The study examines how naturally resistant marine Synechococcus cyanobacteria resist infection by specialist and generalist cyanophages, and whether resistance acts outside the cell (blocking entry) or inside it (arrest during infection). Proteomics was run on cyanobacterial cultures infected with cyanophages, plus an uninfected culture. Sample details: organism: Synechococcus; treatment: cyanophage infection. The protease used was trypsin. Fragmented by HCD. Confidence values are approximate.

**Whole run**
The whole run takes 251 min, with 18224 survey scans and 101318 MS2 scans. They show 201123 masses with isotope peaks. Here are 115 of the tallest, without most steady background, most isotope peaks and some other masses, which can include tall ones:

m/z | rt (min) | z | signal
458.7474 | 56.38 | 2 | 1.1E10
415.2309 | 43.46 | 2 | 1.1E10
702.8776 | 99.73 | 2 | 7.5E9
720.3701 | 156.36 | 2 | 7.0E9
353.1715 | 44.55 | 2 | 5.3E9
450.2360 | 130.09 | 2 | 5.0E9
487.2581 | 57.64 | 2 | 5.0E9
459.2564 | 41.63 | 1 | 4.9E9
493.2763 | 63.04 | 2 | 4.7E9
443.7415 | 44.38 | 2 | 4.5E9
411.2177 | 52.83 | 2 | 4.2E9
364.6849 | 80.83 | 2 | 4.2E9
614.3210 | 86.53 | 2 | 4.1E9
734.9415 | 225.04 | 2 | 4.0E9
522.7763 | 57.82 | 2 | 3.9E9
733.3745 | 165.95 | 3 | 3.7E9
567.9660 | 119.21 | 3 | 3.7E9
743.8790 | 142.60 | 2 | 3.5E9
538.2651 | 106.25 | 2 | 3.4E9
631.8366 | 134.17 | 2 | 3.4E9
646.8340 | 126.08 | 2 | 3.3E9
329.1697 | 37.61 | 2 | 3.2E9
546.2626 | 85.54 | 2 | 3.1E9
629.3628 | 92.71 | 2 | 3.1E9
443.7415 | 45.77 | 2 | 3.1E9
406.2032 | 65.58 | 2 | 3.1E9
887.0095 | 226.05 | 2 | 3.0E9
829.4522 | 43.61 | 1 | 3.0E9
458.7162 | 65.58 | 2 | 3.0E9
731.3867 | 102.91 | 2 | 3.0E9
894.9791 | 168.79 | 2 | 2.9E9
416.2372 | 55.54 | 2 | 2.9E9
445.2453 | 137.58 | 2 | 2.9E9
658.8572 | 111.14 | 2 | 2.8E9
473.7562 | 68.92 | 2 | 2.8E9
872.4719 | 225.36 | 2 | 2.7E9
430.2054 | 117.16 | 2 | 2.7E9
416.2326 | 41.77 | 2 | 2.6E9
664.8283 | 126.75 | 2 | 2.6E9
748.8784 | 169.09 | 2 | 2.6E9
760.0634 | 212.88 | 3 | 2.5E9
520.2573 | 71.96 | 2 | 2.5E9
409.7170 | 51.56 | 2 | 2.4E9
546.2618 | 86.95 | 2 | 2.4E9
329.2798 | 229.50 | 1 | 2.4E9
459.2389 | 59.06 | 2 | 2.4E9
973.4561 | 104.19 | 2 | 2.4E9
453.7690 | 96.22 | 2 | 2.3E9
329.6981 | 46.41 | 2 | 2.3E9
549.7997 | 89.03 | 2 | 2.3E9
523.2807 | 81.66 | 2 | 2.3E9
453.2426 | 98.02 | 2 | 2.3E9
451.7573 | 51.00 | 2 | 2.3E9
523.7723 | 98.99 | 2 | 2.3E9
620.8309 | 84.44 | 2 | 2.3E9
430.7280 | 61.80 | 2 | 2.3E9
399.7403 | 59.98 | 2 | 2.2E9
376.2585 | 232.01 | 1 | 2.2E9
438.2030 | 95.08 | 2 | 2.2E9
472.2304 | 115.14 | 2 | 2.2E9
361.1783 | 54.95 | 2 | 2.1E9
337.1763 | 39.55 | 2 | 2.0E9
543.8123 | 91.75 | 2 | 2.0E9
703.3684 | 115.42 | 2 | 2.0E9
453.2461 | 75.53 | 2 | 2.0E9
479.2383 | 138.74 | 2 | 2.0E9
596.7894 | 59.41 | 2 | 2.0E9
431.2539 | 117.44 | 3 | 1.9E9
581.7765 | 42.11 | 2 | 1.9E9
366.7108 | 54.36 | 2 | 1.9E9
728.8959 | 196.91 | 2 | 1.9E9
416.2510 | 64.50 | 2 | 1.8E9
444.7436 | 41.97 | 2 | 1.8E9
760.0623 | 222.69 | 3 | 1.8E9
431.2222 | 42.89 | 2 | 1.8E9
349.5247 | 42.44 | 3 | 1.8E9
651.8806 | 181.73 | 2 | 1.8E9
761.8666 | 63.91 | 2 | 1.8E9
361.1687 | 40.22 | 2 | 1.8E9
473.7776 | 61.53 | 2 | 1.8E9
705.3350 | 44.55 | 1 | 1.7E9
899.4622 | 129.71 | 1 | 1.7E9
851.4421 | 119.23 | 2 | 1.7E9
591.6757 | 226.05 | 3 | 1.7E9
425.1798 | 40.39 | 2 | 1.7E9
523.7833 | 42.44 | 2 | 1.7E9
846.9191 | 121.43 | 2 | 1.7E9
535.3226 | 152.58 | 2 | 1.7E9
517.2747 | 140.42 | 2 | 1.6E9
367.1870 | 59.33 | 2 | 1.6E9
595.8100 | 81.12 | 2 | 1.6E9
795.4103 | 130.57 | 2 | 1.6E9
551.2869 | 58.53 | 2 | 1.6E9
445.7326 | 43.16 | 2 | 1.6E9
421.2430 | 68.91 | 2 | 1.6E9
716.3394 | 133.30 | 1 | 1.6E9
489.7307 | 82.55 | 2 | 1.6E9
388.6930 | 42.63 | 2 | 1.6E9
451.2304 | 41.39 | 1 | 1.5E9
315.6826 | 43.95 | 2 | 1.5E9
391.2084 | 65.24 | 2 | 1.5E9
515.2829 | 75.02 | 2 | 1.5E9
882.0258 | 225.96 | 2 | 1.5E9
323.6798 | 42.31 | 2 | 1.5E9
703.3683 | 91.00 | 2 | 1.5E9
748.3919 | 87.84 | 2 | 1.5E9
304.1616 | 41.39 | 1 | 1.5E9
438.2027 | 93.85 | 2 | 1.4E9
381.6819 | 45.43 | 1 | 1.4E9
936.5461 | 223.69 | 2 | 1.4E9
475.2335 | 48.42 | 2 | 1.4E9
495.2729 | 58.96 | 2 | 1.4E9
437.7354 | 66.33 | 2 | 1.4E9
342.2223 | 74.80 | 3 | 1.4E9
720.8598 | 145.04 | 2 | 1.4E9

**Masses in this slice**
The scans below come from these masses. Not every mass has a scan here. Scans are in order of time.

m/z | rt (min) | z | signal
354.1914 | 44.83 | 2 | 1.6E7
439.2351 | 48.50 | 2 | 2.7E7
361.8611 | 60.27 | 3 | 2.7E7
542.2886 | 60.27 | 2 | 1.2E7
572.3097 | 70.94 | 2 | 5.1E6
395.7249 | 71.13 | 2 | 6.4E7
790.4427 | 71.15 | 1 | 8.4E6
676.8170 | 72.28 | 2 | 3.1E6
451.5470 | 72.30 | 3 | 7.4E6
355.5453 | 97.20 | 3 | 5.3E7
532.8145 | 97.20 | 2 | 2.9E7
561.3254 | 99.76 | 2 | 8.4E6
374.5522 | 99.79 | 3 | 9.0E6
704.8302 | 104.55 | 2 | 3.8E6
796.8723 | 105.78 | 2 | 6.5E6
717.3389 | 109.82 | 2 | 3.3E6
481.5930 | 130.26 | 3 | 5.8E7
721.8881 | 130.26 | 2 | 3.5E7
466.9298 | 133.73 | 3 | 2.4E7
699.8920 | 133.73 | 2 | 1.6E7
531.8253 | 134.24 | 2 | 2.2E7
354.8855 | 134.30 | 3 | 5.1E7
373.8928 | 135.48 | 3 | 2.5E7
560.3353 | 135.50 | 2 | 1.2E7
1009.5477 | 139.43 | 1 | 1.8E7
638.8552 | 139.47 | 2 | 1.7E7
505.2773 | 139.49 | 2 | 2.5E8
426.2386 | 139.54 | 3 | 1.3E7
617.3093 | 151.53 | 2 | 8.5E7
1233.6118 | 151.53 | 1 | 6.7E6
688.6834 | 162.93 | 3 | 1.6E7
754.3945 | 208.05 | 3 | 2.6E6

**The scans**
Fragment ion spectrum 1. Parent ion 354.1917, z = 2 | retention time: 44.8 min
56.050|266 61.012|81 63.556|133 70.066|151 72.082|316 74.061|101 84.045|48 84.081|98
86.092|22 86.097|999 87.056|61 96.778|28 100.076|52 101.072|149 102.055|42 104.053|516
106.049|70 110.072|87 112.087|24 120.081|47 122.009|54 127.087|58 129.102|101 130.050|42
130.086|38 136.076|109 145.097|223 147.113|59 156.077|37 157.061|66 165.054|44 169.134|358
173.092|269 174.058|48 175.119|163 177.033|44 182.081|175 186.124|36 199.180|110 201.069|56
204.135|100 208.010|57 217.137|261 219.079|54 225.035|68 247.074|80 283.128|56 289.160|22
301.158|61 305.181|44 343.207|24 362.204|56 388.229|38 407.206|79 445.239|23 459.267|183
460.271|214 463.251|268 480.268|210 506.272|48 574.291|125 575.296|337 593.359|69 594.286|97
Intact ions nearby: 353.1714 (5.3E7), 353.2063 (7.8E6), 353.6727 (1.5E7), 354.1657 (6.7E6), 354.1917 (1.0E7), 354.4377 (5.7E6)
Fragment matches: Imm-L/I 86.097; Imm-M 104.053; y4-NH3²⁺ 173.092; y5 463.251; a2 217.137; Imm-T 74.061; y1-H2O 129.102; y2 204.135; Imm-K-NH3 84.081; y6 594.286; y1 147.113; y4 362.204; y3 305.181; y1-NH3 130.086; y2-H2O 186.124; y5-H2O 445.239
Ranked matches:
1) LMTGTGK: 0.95

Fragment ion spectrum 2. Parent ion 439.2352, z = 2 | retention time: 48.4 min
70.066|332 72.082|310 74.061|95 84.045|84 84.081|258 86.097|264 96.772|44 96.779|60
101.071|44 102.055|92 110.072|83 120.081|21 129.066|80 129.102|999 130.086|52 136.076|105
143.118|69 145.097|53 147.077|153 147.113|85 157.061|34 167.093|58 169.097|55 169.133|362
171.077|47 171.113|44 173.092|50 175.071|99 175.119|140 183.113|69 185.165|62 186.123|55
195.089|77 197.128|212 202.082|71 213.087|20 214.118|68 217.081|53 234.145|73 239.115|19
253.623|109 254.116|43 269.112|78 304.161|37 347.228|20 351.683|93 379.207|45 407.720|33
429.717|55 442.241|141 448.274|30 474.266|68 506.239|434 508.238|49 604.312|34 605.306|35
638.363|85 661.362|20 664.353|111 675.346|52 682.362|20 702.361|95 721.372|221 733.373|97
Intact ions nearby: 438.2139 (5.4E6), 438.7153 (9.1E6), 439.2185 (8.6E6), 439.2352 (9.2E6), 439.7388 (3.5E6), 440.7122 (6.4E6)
Fragment matches: a1 129.102; Imm-V 72.082; Imm-L/I 86.097; Imm-K-NH3 84.081; y7 721.372; y6 664.353; Imm-T 74.061; Imm-E 102.055; y1 147.113; Imm-E-H2O 84.045; y2 234.145; b2 214.118; a2 186.123; y1-NH3 130.086; y4 448.274; y3 347.228
Ranked matches:
1) [Carbamidomethyl]-VGSETLSK: 0.70

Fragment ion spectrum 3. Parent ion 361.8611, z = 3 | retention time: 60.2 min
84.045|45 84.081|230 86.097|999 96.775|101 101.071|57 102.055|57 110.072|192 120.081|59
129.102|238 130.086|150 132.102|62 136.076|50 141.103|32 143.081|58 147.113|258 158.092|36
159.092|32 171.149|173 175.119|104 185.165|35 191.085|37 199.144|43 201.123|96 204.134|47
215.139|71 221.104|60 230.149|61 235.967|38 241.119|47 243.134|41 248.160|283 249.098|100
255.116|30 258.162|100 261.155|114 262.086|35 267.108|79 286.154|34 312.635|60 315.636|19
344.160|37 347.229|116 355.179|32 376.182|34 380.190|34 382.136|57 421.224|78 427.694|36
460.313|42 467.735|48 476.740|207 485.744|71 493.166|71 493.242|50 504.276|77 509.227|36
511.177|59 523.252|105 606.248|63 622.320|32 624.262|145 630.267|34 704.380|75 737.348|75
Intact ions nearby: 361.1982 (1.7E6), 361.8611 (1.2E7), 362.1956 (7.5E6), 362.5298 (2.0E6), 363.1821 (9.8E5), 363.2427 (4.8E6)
Fragment matches: Imm-L/I 86.097; y2 248.160; y1 147.113; y1-H2O 129.102; Imm-K-NH3 84.081; y8-H2O²⁺ 476.740; Imm-H 110.072; y1-NH3 130.086; b5 624.262; y3 347.229; int(EH-H2O) 249.098; int(VT) 201.123; int(EH) 267.108; y7²⁺ 421.224; b6 737.348; y6 704.380; y8²⁺ 485.744; a2 215.139; b5-H2O 606.248; y2-H2O 230.149; b5²⁺ 312.635; int(EHED) 511.177; Imm-E 102.055; int(HED) 382.136; Imm-E-H2O 84.045; y4 460.313; b2 243.134; b3 380.190
Ranked matches:
1) LEHEDLVTK: 0.99

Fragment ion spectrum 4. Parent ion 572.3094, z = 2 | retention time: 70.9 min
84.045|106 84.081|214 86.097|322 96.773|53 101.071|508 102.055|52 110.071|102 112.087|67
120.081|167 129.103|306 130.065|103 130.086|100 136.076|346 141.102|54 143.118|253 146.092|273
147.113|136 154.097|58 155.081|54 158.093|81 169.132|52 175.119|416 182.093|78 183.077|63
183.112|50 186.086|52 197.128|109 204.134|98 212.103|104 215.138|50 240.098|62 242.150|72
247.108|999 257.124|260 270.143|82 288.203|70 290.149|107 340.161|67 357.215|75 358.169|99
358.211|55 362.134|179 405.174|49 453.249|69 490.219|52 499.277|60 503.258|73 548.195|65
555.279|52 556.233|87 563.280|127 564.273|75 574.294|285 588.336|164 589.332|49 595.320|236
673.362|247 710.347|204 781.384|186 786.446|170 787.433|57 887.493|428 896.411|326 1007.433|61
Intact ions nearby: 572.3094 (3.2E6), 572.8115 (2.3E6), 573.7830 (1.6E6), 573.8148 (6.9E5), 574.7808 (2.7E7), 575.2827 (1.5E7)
Fragment matches: a1 101.071; y8 887.493; y1 175.119; Imm-L/I 86.097; y5 574.294; b2 257.124; y6 673.362; y7 786.446; Imm-E-H2O 84.045; b3 358.169; y1-NH3 158.093; y4 503.258; b4-H2O 453.249; Imm-R-NH3 112.087; b3-H2O 340.161; b2-NH3 240.098; y9-H2O²⁺ 499.277; Imm-E 102.055
Ranked matches:
1) [Carbamidomethyl]-AQTLVAQAER: 0.70

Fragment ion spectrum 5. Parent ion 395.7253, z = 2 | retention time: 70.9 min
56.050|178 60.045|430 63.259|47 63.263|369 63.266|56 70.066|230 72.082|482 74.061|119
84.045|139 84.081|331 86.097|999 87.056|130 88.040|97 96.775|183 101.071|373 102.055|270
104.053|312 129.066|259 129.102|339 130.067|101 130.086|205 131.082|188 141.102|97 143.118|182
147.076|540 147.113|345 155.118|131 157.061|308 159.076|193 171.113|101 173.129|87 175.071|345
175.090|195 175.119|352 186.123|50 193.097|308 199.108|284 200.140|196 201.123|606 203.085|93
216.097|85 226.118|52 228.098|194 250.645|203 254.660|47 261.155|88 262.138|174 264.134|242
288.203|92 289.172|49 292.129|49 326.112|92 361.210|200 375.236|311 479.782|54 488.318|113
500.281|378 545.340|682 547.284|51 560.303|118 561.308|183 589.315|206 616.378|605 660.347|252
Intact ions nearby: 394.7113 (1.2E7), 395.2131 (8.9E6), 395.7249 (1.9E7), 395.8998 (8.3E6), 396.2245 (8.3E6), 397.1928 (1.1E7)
Fragment matches: Imm-L/I 86.097; y5 616.378; a2 147.076; a1 60.045; Imm-Q 101.071; y1 175.119; b2 175.071; y3 375.236; b2-H2O 157.061; Imm-Q-NH3 84.045; y4 488.318; y2 288.203
Ranked matches:
1) SSQLSLR: 0.95

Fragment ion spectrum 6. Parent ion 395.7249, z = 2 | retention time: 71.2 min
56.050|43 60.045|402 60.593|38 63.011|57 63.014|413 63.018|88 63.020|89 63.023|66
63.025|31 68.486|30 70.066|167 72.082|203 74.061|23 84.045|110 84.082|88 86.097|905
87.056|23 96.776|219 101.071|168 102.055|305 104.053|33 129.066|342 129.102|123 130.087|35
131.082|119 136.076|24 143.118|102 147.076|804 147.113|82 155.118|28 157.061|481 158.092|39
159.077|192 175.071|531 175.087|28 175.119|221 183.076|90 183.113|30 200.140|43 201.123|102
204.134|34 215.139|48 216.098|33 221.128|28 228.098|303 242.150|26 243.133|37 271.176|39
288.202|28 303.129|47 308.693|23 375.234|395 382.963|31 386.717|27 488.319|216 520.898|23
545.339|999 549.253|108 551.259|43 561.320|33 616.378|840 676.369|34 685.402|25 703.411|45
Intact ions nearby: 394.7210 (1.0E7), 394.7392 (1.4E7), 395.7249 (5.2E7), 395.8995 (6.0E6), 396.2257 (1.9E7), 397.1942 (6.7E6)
Same precursor as scan 5 and at about the same time. Shared peaks include that scan's b2, y1, y2, y3, y4 and y5.
Fragment matches: Imm-L/I 86.097; y5 616.378; a2 147.076; b2 175.071; b2-H2O 157.061; a1 60.045; y3 375.234; y1 175.119; y4 488.319; Imm-Q 101.071; Imm-Q-NH3 84.045; int(LS) 201.123; b3 303.129; y6 703.411; y1-NH3 158.092; y2-NH3 271.176; int(SQ) 216.098; int(LS-H2O) 183.113; y2 288.202; prec-H2O²⁺ 386.717; int(QL) 242.150; y6-H2O 685.402; y5²⁺ 308.693
Ranked matches:
1) SSQLSLR: 0.99

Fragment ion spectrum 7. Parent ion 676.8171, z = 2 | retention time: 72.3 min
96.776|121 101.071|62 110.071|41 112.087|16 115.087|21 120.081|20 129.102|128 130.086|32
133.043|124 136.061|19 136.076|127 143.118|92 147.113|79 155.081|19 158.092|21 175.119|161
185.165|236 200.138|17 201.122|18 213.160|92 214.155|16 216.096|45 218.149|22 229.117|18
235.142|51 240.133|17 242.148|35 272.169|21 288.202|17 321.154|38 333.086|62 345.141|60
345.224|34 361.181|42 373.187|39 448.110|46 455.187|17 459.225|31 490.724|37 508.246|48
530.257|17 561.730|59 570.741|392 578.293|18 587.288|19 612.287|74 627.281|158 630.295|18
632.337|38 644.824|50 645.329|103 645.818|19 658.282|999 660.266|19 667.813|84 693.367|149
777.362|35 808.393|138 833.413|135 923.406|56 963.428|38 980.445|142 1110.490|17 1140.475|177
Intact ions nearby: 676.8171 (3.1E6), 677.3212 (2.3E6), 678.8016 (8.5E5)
Fragment matches: y10²⁺ 570.741; a2 185.165; y10 1140.475; y1 175.119; y11²⁺ 627.281; y6 693.367; y9 980.445; y7 808.393; Imm-C(cam) 133.043; b2 213.160; prec-H2O²⁺ 667.813; int(C[Carbamidomethyl]GD) 333.086; y10-H2O²⁺ 561.730; y4 508.246; int(C[Carbamidomethyl]GDN[Deamidated]) 448.110; y3 361.181; b3 373.187; y9²⁺ 490.724; y1-NH3 158.092; Imm-F 120.081; b6 660.266; Imm-R-NH3 112.087
Ranked matches:
1) VLC[Carbamidomethyl]GDN[Deamidated]GKFGER: 0.99

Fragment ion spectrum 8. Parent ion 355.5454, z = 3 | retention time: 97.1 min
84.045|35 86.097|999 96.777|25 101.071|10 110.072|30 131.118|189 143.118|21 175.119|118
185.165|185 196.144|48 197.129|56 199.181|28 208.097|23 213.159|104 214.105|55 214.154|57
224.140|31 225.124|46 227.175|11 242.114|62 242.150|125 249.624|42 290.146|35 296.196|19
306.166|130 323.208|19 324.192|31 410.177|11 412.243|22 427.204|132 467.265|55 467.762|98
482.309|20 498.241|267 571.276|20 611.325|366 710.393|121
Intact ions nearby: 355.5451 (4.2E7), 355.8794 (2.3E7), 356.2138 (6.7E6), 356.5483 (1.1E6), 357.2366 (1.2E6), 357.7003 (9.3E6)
Fragment matches: Imm-L/I 86.097; y5 611.325; y4 498.241; int(LV-CO) 185.165; y3 427.204; y5²⁺ 306.166; b2 242.150; y6 710.393; y1 175.119; int(LV) 213.159; y8-NH3²⁺ 467.762; a2 214.154; y8-H2O²⁺ 467.265; y3²⁺ 214.105; b2-NH3 225.124; y4²⁺ 249.624; Imm-Q-NH3 84.045; y2 290.146; b2-H2O 224.140; Imm-H 110.072; y7²⁺ 412.243; y3-NH3 410.177; Imm-Q 101.071
Ranked matches:
1) LQLVLAHDR: 0.99

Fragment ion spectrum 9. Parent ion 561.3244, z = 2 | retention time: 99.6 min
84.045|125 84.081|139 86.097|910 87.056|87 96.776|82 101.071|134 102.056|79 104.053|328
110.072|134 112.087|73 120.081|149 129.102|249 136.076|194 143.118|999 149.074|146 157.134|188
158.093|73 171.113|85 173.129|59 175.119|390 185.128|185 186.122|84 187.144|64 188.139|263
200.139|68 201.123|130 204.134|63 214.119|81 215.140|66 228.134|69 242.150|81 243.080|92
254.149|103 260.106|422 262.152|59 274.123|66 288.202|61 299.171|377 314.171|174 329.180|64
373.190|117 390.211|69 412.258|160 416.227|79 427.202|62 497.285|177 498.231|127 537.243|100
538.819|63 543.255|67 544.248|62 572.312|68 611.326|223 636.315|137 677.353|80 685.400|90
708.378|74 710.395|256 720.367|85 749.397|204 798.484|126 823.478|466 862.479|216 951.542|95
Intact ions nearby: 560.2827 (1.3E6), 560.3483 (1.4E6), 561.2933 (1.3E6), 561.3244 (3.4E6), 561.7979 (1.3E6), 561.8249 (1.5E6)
Relative to scan 8, this peptide measures about 57.02 Da heavier. Recurring here: scan 8's y1, y3, y5 and y6. Shifted by that mass: that scan's b2 to 299.171.
Fragment matches: a1 143.118; Imm-L/I 86.097; y7 823.478; y1 175.119; b2 299.171; y6 710.395; y5 611.326; int(LA-CO) 157.134; int(LA) 185.128; b3 412.258; Imm-H 110.072; Imm-Q 101.071; Imm-Q-NH3 84.045; y8 951.542; b1 171.113; int(QL) 242.150; y1-NH3 158.093; Imm-R-NH3 112.087; y3 427.202
Ranked matches:
1) [Carbamidomethyl]-LQLVLAHDR: 0.90

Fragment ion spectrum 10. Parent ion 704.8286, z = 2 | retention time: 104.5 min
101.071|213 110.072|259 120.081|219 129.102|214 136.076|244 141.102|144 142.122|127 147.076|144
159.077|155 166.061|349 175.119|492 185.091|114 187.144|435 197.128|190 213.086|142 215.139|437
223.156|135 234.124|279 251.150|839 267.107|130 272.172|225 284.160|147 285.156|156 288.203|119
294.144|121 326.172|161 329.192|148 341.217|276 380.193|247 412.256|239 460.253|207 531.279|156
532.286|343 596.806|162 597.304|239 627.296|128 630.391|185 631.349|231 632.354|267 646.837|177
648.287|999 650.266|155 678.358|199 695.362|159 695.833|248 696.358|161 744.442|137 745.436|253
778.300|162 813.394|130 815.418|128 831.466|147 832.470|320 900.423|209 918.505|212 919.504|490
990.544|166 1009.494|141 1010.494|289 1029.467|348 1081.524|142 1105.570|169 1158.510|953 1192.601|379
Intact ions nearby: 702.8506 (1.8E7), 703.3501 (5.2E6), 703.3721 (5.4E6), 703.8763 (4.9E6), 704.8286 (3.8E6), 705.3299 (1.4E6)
Fragment matches: y11²⁺ 648.287; y10 1158.510; b2 251.150; y1 175.119; y9 1029.467; Imm-H 110.072; b3 380.193; Imm-F 120.081; y8 900.423; a2 223.156; y7 813.394; y5 627.296
Ranked matches:
1) IHEESSVSSMFR: 0.99

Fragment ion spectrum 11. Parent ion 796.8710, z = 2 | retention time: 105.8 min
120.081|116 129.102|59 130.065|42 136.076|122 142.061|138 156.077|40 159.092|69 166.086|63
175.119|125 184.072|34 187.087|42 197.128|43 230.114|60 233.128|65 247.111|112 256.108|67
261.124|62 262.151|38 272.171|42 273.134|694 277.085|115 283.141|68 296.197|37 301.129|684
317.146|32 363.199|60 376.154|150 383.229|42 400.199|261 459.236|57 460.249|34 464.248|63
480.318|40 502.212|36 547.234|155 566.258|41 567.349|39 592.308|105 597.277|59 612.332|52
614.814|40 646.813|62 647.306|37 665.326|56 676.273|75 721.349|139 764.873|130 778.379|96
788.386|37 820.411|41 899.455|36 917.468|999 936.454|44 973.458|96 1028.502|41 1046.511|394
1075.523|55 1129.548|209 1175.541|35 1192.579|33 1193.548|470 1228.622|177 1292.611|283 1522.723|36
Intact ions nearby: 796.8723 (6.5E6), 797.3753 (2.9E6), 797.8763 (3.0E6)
Fragment matches: y8 917.468; a2 273.134; b2 301.129; y10 1193.548; y9 1046.511; y11 1292.611; b3 400.199; y10-CH4SO 1129.548; y11-CH4SO 1228.622; b4 547.234; int(VM[Oxidation]E) 376.154; y6 721.349; prec-CH4SO²⁺ 764.873; y1 175.119; int(M[Oxidation]E) 277.085; int(VM[Oxidation]) 247.111; y5 592.308; b5 676.273; Imm-W 159.092; y4 464.248; y11²⁺ 646.813; y3 363.199; int(QT) 230.114; y10²⁺ 597.277; y8²⁺ 459.236; int(PV) 197.128; y7 820.411; y9-H2O 1028.502; y11-CH4SO²⁺ 614.814; y2 262.151; y8-H2O 899.455; y10-H2O 1175.541
Ranked matches:
1) [Carbamidomethyl]-GWVM[Oxidation]EPVEQTTSR: 0.65

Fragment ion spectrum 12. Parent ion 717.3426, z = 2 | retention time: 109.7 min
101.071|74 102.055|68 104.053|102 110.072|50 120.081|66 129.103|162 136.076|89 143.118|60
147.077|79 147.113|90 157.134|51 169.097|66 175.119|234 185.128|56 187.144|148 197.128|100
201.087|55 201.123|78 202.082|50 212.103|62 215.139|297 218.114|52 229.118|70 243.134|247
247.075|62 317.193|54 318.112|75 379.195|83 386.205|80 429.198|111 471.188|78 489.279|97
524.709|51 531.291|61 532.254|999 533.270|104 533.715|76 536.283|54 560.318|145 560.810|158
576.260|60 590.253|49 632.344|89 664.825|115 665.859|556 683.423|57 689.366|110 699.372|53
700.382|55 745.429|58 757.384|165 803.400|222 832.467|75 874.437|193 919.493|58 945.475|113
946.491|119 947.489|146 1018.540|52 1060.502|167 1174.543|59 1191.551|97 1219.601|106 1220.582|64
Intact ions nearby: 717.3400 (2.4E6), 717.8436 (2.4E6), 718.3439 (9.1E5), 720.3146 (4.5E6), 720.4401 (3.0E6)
Fragment matches: a2 215.139; b2 243.134; y1 175.119; y8 803.400; y9 874.437; y11 1060.502; y6 560.318; y10 945.475; y7 689.366; Imm-M 104.053; y12 1191.551; y5 489.279; b4-H2O 471.188; int(MDA) 318.112; a1 102.055
Ranked matches:
1) ELMDAANEAGSAVR: 0.90

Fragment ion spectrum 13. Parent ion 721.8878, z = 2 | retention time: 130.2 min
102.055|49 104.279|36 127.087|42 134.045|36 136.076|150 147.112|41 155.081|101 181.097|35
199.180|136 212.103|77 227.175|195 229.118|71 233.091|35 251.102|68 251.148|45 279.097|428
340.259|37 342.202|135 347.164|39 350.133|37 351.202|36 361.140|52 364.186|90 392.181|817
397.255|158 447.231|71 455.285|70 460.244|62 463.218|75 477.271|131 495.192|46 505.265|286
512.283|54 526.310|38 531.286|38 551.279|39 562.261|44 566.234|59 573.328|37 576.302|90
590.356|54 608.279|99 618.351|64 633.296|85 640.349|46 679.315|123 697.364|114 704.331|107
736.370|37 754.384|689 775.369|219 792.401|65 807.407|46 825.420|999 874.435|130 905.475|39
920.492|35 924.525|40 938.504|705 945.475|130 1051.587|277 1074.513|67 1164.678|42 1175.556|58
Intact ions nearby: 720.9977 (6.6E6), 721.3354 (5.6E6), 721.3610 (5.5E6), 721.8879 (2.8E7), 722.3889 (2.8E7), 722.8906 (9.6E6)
Fragment matches: y8 825.420; b3 392.181; y9 938.504; y7 754.384; b2 279.097; b4 505.265; y10 1051.587; int(IL) 227.175; y3 397.255; Imm-Y 136.076; int(IL-CO) 199.180; int(DIL) 342.202; a4 477.271; y6 697.364; a3 364.186; int(DI) 229.118; int(DILL) 455.285; a2 251.102; b5 618.351; a5 590.356; y4 512.283; y8-H2O 807.407; int(HL) 251.148; y11 1164.678; y1 147.112; y7-H2O 736.370; int(ILL) 340.259; y9-H2O 920.492
Ranked matches:
1) YDILLAGGQDHLK: 0.99

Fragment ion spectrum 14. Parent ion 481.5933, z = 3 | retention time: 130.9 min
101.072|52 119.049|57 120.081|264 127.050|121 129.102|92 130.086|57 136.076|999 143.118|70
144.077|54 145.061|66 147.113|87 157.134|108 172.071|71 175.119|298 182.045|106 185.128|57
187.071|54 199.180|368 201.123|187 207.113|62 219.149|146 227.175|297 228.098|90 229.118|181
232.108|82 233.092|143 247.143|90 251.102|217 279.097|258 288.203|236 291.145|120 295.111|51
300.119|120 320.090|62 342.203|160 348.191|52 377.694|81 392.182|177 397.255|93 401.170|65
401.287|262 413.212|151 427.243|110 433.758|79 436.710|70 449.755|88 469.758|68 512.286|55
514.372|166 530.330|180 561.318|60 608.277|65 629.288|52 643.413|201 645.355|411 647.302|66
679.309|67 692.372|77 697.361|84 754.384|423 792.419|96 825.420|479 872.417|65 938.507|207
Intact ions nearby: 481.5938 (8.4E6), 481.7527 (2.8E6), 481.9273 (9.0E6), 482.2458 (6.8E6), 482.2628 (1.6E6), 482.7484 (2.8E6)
Same neutral mass as scan 13, in a different charge state. The peaks in common include that scan's b3, y1, y3, y4, y6, y7, y8 and y9.
Fragment matches: Imm-Y 136.076; y8 825.420; y7 754.384; b2 279.097; a2 251.102; y9 938.507; b3 392.182; int(DIL) 342.203; y8²⁺ 413.212; y3 397.255; y1-H2O 129.102; y1 147.113; y6 697.361; y7²⁺ 377.694; y9²⁺ 469.758; y1-NH3 130.086; y4 512.286; Imm-Q 101.072
Ranked matches:
1) YDILLAGGQDHLK: 0.99

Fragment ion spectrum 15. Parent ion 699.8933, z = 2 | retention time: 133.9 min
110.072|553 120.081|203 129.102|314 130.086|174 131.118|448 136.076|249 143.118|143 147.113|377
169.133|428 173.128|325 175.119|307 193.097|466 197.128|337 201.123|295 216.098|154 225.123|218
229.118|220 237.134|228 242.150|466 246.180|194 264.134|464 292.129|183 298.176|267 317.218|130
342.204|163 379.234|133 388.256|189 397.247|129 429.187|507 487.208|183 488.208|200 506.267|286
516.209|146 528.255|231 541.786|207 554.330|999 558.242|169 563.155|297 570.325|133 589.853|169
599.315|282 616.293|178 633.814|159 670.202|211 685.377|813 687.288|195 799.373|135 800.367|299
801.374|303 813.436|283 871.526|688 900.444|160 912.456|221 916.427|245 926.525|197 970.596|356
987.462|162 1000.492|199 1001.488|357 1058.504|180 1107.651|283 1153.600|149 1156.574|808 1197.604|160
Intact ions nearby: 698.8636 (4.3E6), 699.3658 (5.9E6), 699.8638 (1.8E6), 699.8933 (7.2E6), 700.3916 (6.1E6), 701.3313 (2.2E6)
Fragment matches: y11²⁺ 554.330; y9 871.526; Imm-H 110.072; b3 429.187; int(VAA) 242.150; a1 193.097; a2 264.134; y1 147.113; y10 970.596; y1-H2O 129.102; b9²⁺ 506.267; y11 1107.651; Imm-Y 136.076; b4 528.255; b8 912.456; b10²⁺ 541.786; y2 246.180; y4 388.256; b2 292.129; y1-NH3 130.086; y12²⁺ 589.853; b11 1153.600; b7 799.373; y3 317.218
Ranked matches:
1) [Carbamidomethyl]-YAHVGDVIVAAVK: 0.85

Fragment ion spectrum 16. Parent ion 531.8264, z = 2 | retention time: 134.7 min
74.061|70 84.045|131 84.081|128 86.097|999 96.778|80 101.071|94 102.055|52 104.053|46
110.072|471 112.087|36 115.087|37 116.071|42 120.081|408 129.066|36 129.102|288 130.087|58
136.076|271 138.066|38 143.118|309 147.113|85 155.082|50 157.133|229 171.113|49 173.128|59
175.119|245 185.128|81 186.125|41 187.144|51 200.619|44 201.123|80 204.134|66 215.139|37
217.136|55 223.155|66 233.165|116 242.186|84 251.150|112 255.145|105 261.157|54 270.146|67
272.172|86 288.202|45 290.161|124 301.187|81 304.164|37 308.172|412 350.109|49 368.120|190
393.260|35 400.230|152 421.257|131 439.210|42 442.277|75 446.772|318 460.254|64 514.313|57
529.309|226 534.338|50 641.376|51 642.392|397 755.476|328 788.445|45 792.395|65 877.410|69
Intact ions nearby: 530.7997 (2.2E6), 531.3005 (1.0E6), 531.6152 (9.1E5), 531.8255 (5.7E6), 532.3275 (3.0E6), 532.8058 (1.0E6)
Fragment matches: Imm-L/I 86.097; Imm-H 110.072; b3 308.172; y6 642.392; y7 755.476; y8²⁺ 446.772; a2 143.118; y1 175.119; y5 529.309; b4 421.257; b3-H2O 290.161; int(LH) 251.150; y2-NH3 255.145; y2 272.172; int(LS) 201.123; y4 442.277; int(LH-CO) 223.155; int(LS-CO) 173.128; b5 534.338; b2 171.113; Imm-R-NH3 112.087; a4 393.260
Ranked matches:
1) GLHLLSGLPR: 0.99

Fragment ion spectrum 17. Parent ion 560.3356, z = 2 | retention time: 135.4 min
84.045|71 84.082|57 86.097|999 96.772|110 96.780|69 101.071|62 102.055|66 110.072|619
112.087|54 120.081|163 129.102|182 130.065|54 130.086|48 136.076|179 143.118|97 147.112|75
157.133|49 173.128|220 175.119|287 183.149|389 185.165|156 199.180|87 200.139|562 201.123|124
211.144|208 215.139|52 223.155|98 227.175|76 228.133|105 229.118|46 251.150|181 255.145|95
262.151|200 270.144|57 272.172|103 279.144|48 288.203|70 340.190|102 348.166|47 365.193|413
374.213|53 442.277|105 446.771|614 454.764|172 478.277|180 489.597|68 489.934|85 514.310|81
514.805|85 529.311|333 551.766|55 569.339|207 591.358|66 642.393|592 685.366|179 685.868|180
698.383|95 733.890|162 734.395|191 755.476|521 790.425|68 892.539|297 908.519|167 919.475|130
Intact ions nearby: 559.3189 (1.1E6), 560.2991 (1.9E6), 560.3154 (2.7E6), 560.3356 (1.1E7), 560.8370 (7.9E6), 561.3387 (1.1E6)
Relative to scan 16, this peptide measures about 57.02 Da heavier. The peaks in common include that scan's y1, y2, y4, y5, y6, y7 and y8²⁺. Moved by the same mass: scan 16's b2 to 228.133, b3 to 365.193, b4 to 478.277, b5 to 591.358.
Fragment matches: Imm-L/I 86.097; Imm-H 110.072; y8²⁺ 446.771; y6 642.393; a2 200.139; y7 755.476; b3 365.193; int(LP-CO) 183.149; y5 529.311; y8 892.539; y1 175.119; int(LS-CO) 173.128; int(LP) 211.144; int(LH) 251.150; b4 478.277; int(LS) 201.123; b2 228.133; y4 442.277; y2 272.172; int(LH-CO) 223.155; y2-NH3 255.145; int(LL-CO) 199.180; int(LL) 227.175; b5 591.358; Imm-R-NH3 112.087
Ranked matches:
1) [Carbamidomethyl]-GLHLLSGLPR: 0.70

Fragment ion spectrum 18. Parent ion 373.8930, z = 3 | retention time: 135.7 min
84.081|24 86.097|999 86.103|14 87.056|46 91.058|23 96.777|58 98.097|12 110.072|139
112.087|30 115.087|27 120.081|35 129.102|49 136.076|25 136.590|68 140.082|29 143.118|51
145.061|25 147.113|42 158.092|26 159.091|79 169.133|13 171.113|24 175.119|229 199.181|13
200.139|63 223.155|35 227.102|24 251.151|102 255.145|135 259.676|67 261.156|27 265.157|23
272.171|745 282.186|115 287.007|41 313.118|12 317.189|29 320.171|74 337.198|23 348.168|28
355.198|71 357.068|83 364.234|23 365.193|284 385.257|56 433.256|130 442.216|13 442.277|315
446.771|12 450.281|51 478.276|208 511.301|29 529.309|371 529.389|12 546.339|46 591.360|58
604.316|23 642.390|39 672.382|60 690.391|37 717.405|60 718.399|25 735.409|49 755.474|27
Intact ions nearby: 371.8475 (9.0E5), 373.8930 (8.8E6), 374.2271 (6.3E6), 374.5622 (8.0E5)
Relative to scan 16, the neutral mass is about 57.02 Da heavier. Recurring here: scan 16's y1, y2, y4, y5, y6, y7 and y8²⁺. Shifted by that mass: that scan's b3 to 365.193, b4 to 478.276, b5 to 591.360.
Fragment matches: Imm-L/I 86.097; y2 272.171; y5 529.309; y4 442.277; b3 365.193; y1 175.119; b4 478.276; Imm-H 110.072; y2-NH3 255.145; int(LH) 251.151; int(SGLP) 355.198; y2²⁺ 136.590; a2 200.139; b7-H2O 717.405; b5 591.360; y3 385.257; int(GL-CO) 143.118; a4 450.281; b7 735.409; a1 87.056; y6 642.390; int(LH-CO) 223.155; Imm-R-NH3 112.087; y5-H2O 511.301; y7 755.474; y1-NH3 158.092; int(SG) 145.061; int(GL) 171.113; int(LHL) 364.234; y5²⁺ 265.157; a3 337.198; y8²⁺ 446.771
Ranked matches:
1) [Carbamidomethyl]-GLHLLSGLPR: 0.70
2) GLH[Carbamidomethyl]LLSGLPR: 0.05
Same sequence; the site is what is uncertain.

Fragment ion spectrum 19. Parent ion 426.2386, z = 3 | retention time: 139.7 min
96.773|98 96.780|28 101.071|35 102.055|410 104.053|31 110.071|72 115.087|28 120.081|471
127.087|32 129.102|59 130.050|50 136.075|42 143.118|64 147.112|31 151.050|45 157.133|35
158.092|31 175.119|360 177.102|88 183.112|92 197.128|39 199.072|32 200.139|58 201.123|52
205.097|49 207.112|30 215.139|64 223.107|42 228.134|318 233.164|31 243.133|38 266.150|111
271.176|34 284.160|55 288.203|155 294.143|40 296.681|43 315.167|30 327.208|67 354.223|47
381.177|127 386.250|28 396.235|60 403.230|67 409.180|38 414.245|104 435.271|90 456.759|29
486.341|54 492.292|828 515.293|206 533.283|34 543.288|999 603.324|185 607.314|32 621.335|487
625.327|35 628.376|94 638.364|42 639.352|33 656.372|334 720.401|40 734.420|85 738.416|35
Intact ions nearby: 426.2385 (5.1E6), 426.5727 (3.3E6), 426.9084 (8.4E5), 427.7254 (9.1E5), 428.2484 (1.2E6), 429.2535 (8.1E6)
Fragment matches: b5 543.288; y4 492.292; y5 621.335; Imm-F 120.081; Imm-E 102.055; y1 175.119; b6 656.372; a5 515.293; y5-H2O 603.324; y2 288.203; a6 628.376; y3 435.271; int(GF-CO) 177.102; y6 734.420; int(LE-CO) 215.139; int(GF) 205.097; b6-H2O 638.364; int(LE) 243.133; y2-NH3 271.176; b2-NH3²⁺ 127.087; y1-NH3 158.092
Ranked matches:
1) RIGTDLEGFIR: 0.99

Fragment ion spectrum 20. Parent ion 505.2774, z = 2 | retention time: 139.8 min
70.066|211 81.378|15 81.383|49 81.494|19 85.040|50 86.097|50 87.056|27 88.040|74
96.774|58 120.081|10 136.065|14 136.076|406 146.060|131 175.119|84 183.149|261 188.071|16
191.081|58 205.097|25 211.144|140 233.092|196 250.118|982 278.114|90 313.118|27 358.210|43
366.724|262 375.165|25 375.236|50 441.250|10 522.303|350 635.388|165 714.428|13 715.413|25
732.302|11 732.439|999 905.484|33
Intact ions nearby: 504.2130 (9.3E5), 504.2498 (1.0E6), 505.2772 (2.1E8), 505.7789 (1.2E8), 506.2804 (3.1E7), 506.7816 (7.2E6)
Fragment matches: y6 732.439; a2 250.118; Imm-Y 136.076; y4 522.303; y6²⁺ 366.724; int(PI-CO) 183.149; Imm-P 70.066; y5 635.388; int(PI) 211.144; b2 278.114; y1 175.119; y3 375.236; Imm-L/I 86.097; y3-NH3 358.210; a1 87.056; b3 375.165; y6-NH3 715.413; y6-H2O 714.428; Imm-F 120.081
Ranked matches:
1) NYPIFTVR: 0.99

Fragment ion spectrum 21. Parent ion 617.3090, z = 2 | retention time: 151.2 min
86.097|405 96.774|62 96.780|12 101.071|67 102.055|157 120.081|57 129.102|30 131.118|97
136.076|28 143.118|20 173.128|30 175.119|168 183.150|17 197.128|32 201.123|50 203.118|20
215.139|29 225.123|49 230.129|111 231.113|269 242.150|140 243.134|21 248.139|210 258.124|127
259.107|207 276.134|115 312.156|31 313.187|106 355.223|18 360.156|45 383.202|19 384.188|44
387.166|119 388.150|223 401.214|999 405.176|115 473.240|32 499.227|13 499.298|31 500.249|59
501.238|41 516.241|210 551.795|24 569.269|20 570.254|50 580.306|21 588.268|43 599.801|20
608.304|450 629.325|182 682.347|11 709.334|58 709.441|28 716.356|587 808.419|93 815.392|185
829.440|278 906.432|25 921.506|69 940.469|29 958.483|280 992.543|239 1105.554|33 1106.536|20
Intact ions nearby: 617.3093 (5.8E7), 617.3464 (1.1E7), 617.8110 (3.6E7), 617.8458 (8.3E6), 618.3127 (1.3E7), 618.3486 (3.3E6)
Fragment matches: y3 401.214; y6 716.356; prec-H2O²⁺ 608.304; Imm-L/I 86.097; y8 958.483; y7 829.440; b3-NH3 388.150; a2 248.139; y4 516.241; b2-NH3 259.107; b7-H2O 815.392; y5 629.325; y1 175.119; Imm-E 102.055; b2-H2O 258.124; b3-H2O 387.166; b3 405.176; b2 276.134; a1 101.071; b4-H2O 500.249; Imm-F 120.081; int(LS) 201.123; int(EL-H2O) 225.123; y3-NH3 384.188; b5-NH3 588.268; b4-NH3 501.238; y9 1105.554; int(LS-CO) 173.128; y8-H2O 940.469; int(EL-CO) 215.139; int(EL) 243.134; y3-H2O 383.202
Ranked matches:
1) QFELSLDPER: 0.99

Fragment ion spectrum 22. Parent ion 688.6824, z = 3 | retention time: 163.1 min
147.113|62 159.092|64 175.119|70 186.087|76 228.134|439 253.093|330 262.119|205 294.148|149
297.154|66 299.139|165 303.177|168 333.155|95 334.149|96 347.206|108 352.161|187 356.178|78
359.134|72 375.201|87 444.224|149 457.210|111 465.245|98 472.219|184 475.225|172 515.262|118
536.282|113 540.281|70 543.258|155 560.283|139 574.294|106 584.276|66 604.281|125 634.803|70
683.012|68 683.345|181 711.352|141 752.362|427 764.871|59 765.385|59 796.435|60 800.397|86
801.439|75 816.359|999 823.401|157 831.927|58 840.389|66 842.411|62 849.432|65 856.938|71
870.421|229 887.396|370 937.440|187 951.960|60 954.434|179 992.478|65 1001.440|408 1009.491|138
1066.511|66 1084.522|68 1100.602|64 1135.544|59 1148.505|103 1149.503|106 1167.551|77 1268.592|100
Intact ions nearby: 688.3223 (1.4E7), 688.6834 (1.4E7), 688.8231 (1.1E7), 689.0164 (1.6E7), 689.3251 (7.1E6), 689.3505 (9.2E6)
Fragment matches: b2 253.093; b3 352.161; b6 683.345; y9 954.434; y5 475.225; y3 303.177; y7 711.352; b5 536.282; y5-H2O 457.210; y6 574.294; y12 1268.592; b4 465.245; b3-H2O 334.149; y15²⁺ 800.397; y7²⁺ 356.178; y11 1167.551; y16²⁺ 856.938; y12²⁺ 634.803; y1 175.119; y11²⁺ 584.276; y8 840.389; b7 796.435; y14²⁺ 764.871
Ranked matches:
1) HDVIAFLTNVNEHVGDAGR: 0.99
Apparently also in the isolation window: GGLFNAPDFYM[Oxidation]K [z=2] - y1 147.113; b3 228.134; y2 294.148; b4 375.201; b6 560.283; y4 604.281; y6 816.359; y7 887.396; y8 1001.440; y9 1148.505

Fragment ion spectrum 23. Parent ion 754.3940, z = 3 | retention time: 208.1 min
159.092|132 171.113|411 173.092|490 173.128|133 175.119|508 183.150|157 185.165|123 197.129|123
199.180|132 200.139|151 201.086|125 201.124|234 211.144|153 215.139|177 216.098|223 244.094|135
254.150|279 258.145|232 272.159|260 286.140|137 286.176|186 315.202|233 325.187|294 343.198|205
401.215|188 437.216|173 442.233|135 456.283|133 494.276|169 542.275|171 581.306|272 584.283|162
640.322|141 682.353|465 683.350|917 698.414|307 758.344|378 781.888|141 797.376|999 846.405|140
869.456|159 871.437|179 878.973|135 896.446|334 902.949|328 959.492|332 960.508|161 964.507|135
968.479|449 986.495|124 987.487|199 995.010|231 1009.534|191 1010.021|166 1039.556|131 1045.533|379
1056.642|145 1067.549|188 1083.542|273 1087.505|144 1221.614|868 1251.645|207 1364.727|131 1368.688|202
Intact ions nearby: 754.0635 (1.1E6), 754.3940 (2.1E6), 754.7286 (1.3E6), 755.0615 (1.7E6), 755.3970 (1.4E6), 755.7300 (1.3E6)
Fragment matches: y7 797.376; b12²⁺ 683.350; y11 1221.614; y1 175.119; y6 682.353; y8 896.446; b3-H2O 254.150; y5 581.306; b3 272.159; b2 201.124; y12 1368.688; y9 1009.534; int(TAL) 286.176; y4 494.276; a2 173.128; y17-H2O²⁺ 986.495
Ranked matches:
1) VTALLEEHFPDLVDTSFTAR: 0.90

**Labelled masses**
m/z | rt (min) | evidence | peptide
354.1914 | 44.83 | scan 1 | LMTGTGK
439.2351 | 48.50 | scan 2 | [Carbamidomethyl]-VGSETLSK (uncertain)
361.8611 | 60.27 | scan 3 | LEHEDLVTK
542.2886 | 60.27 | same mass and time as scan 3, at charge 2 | LEHEDLVTK
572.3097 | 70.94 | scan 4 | [Carbamidomethyl]-AQTLVAQAER (uncertain)
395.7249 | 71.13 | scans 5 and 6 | SSQLSLR
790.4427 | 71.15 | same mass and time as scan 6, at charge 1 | SSQLSLR
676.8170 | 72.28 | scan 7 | VLC[Carbamidomethyl]GDN[Deamidated]GKFGER
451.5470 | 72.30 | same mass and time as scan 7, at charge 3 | VLC[Carbamidomethyl]GDN[Deamidated]GKFGER
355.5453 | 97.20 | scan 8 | LQLVLAHDR
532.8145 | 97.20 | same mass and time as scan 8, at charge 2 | LQLVLAHDR
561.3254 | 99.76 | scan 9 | [Carbamidomethyl]-LQLVLAHDR
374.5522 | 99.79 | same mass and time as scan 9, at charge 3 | [Carbamidomethyl]-LQLVLAHDR
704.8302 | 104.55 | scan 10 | IHEESSVSSMFR
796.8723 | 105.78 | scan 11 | [Carbamidomethyl]-GWVM[Oxidation]EPVEQTTSR (uncertain)
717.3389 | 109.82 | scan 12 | ELMDAANEAGSAVR
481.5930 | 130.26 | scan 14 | YDILLAGGQDHLK
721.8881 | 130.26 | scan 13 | YDILLAGGQDHLK
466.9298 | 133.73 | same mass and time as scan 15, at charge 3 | [Carbamidomethyl]-YAHVGDVIVAAVK
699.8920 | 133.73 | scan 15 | [Carbamidomethyl]-YAHVGDVIVAAVK
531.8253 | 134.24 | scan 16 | GLHLLSGLPR
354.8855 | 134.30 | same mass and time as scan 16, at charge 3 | GLHLLSGLPR
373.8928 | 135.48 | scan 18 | [Carbamidomethyl]-GLHLLSGLPR (uncertain)
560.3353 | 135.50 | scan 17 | [Carbamidomethyl]-GLHLLSGLPR (uncertain)
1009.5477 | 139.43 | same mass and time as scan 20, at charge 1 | NYPIFTVR
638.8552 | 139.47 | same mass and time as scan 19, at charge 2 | RIGTDLEGFIR
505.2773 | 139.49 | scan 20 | NYPIFTVR
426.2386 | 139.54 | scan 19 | RIGTDLEGFIR
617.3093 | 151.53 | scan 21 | QFELSLDPER
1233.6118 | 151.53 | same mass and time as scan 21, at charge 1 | QFELSLDPER
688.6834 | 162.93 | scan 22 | HDVIAFLTNVNEHVGDAGR
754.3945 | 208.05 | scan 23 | VTALLEEHFPDLVDTSFTAR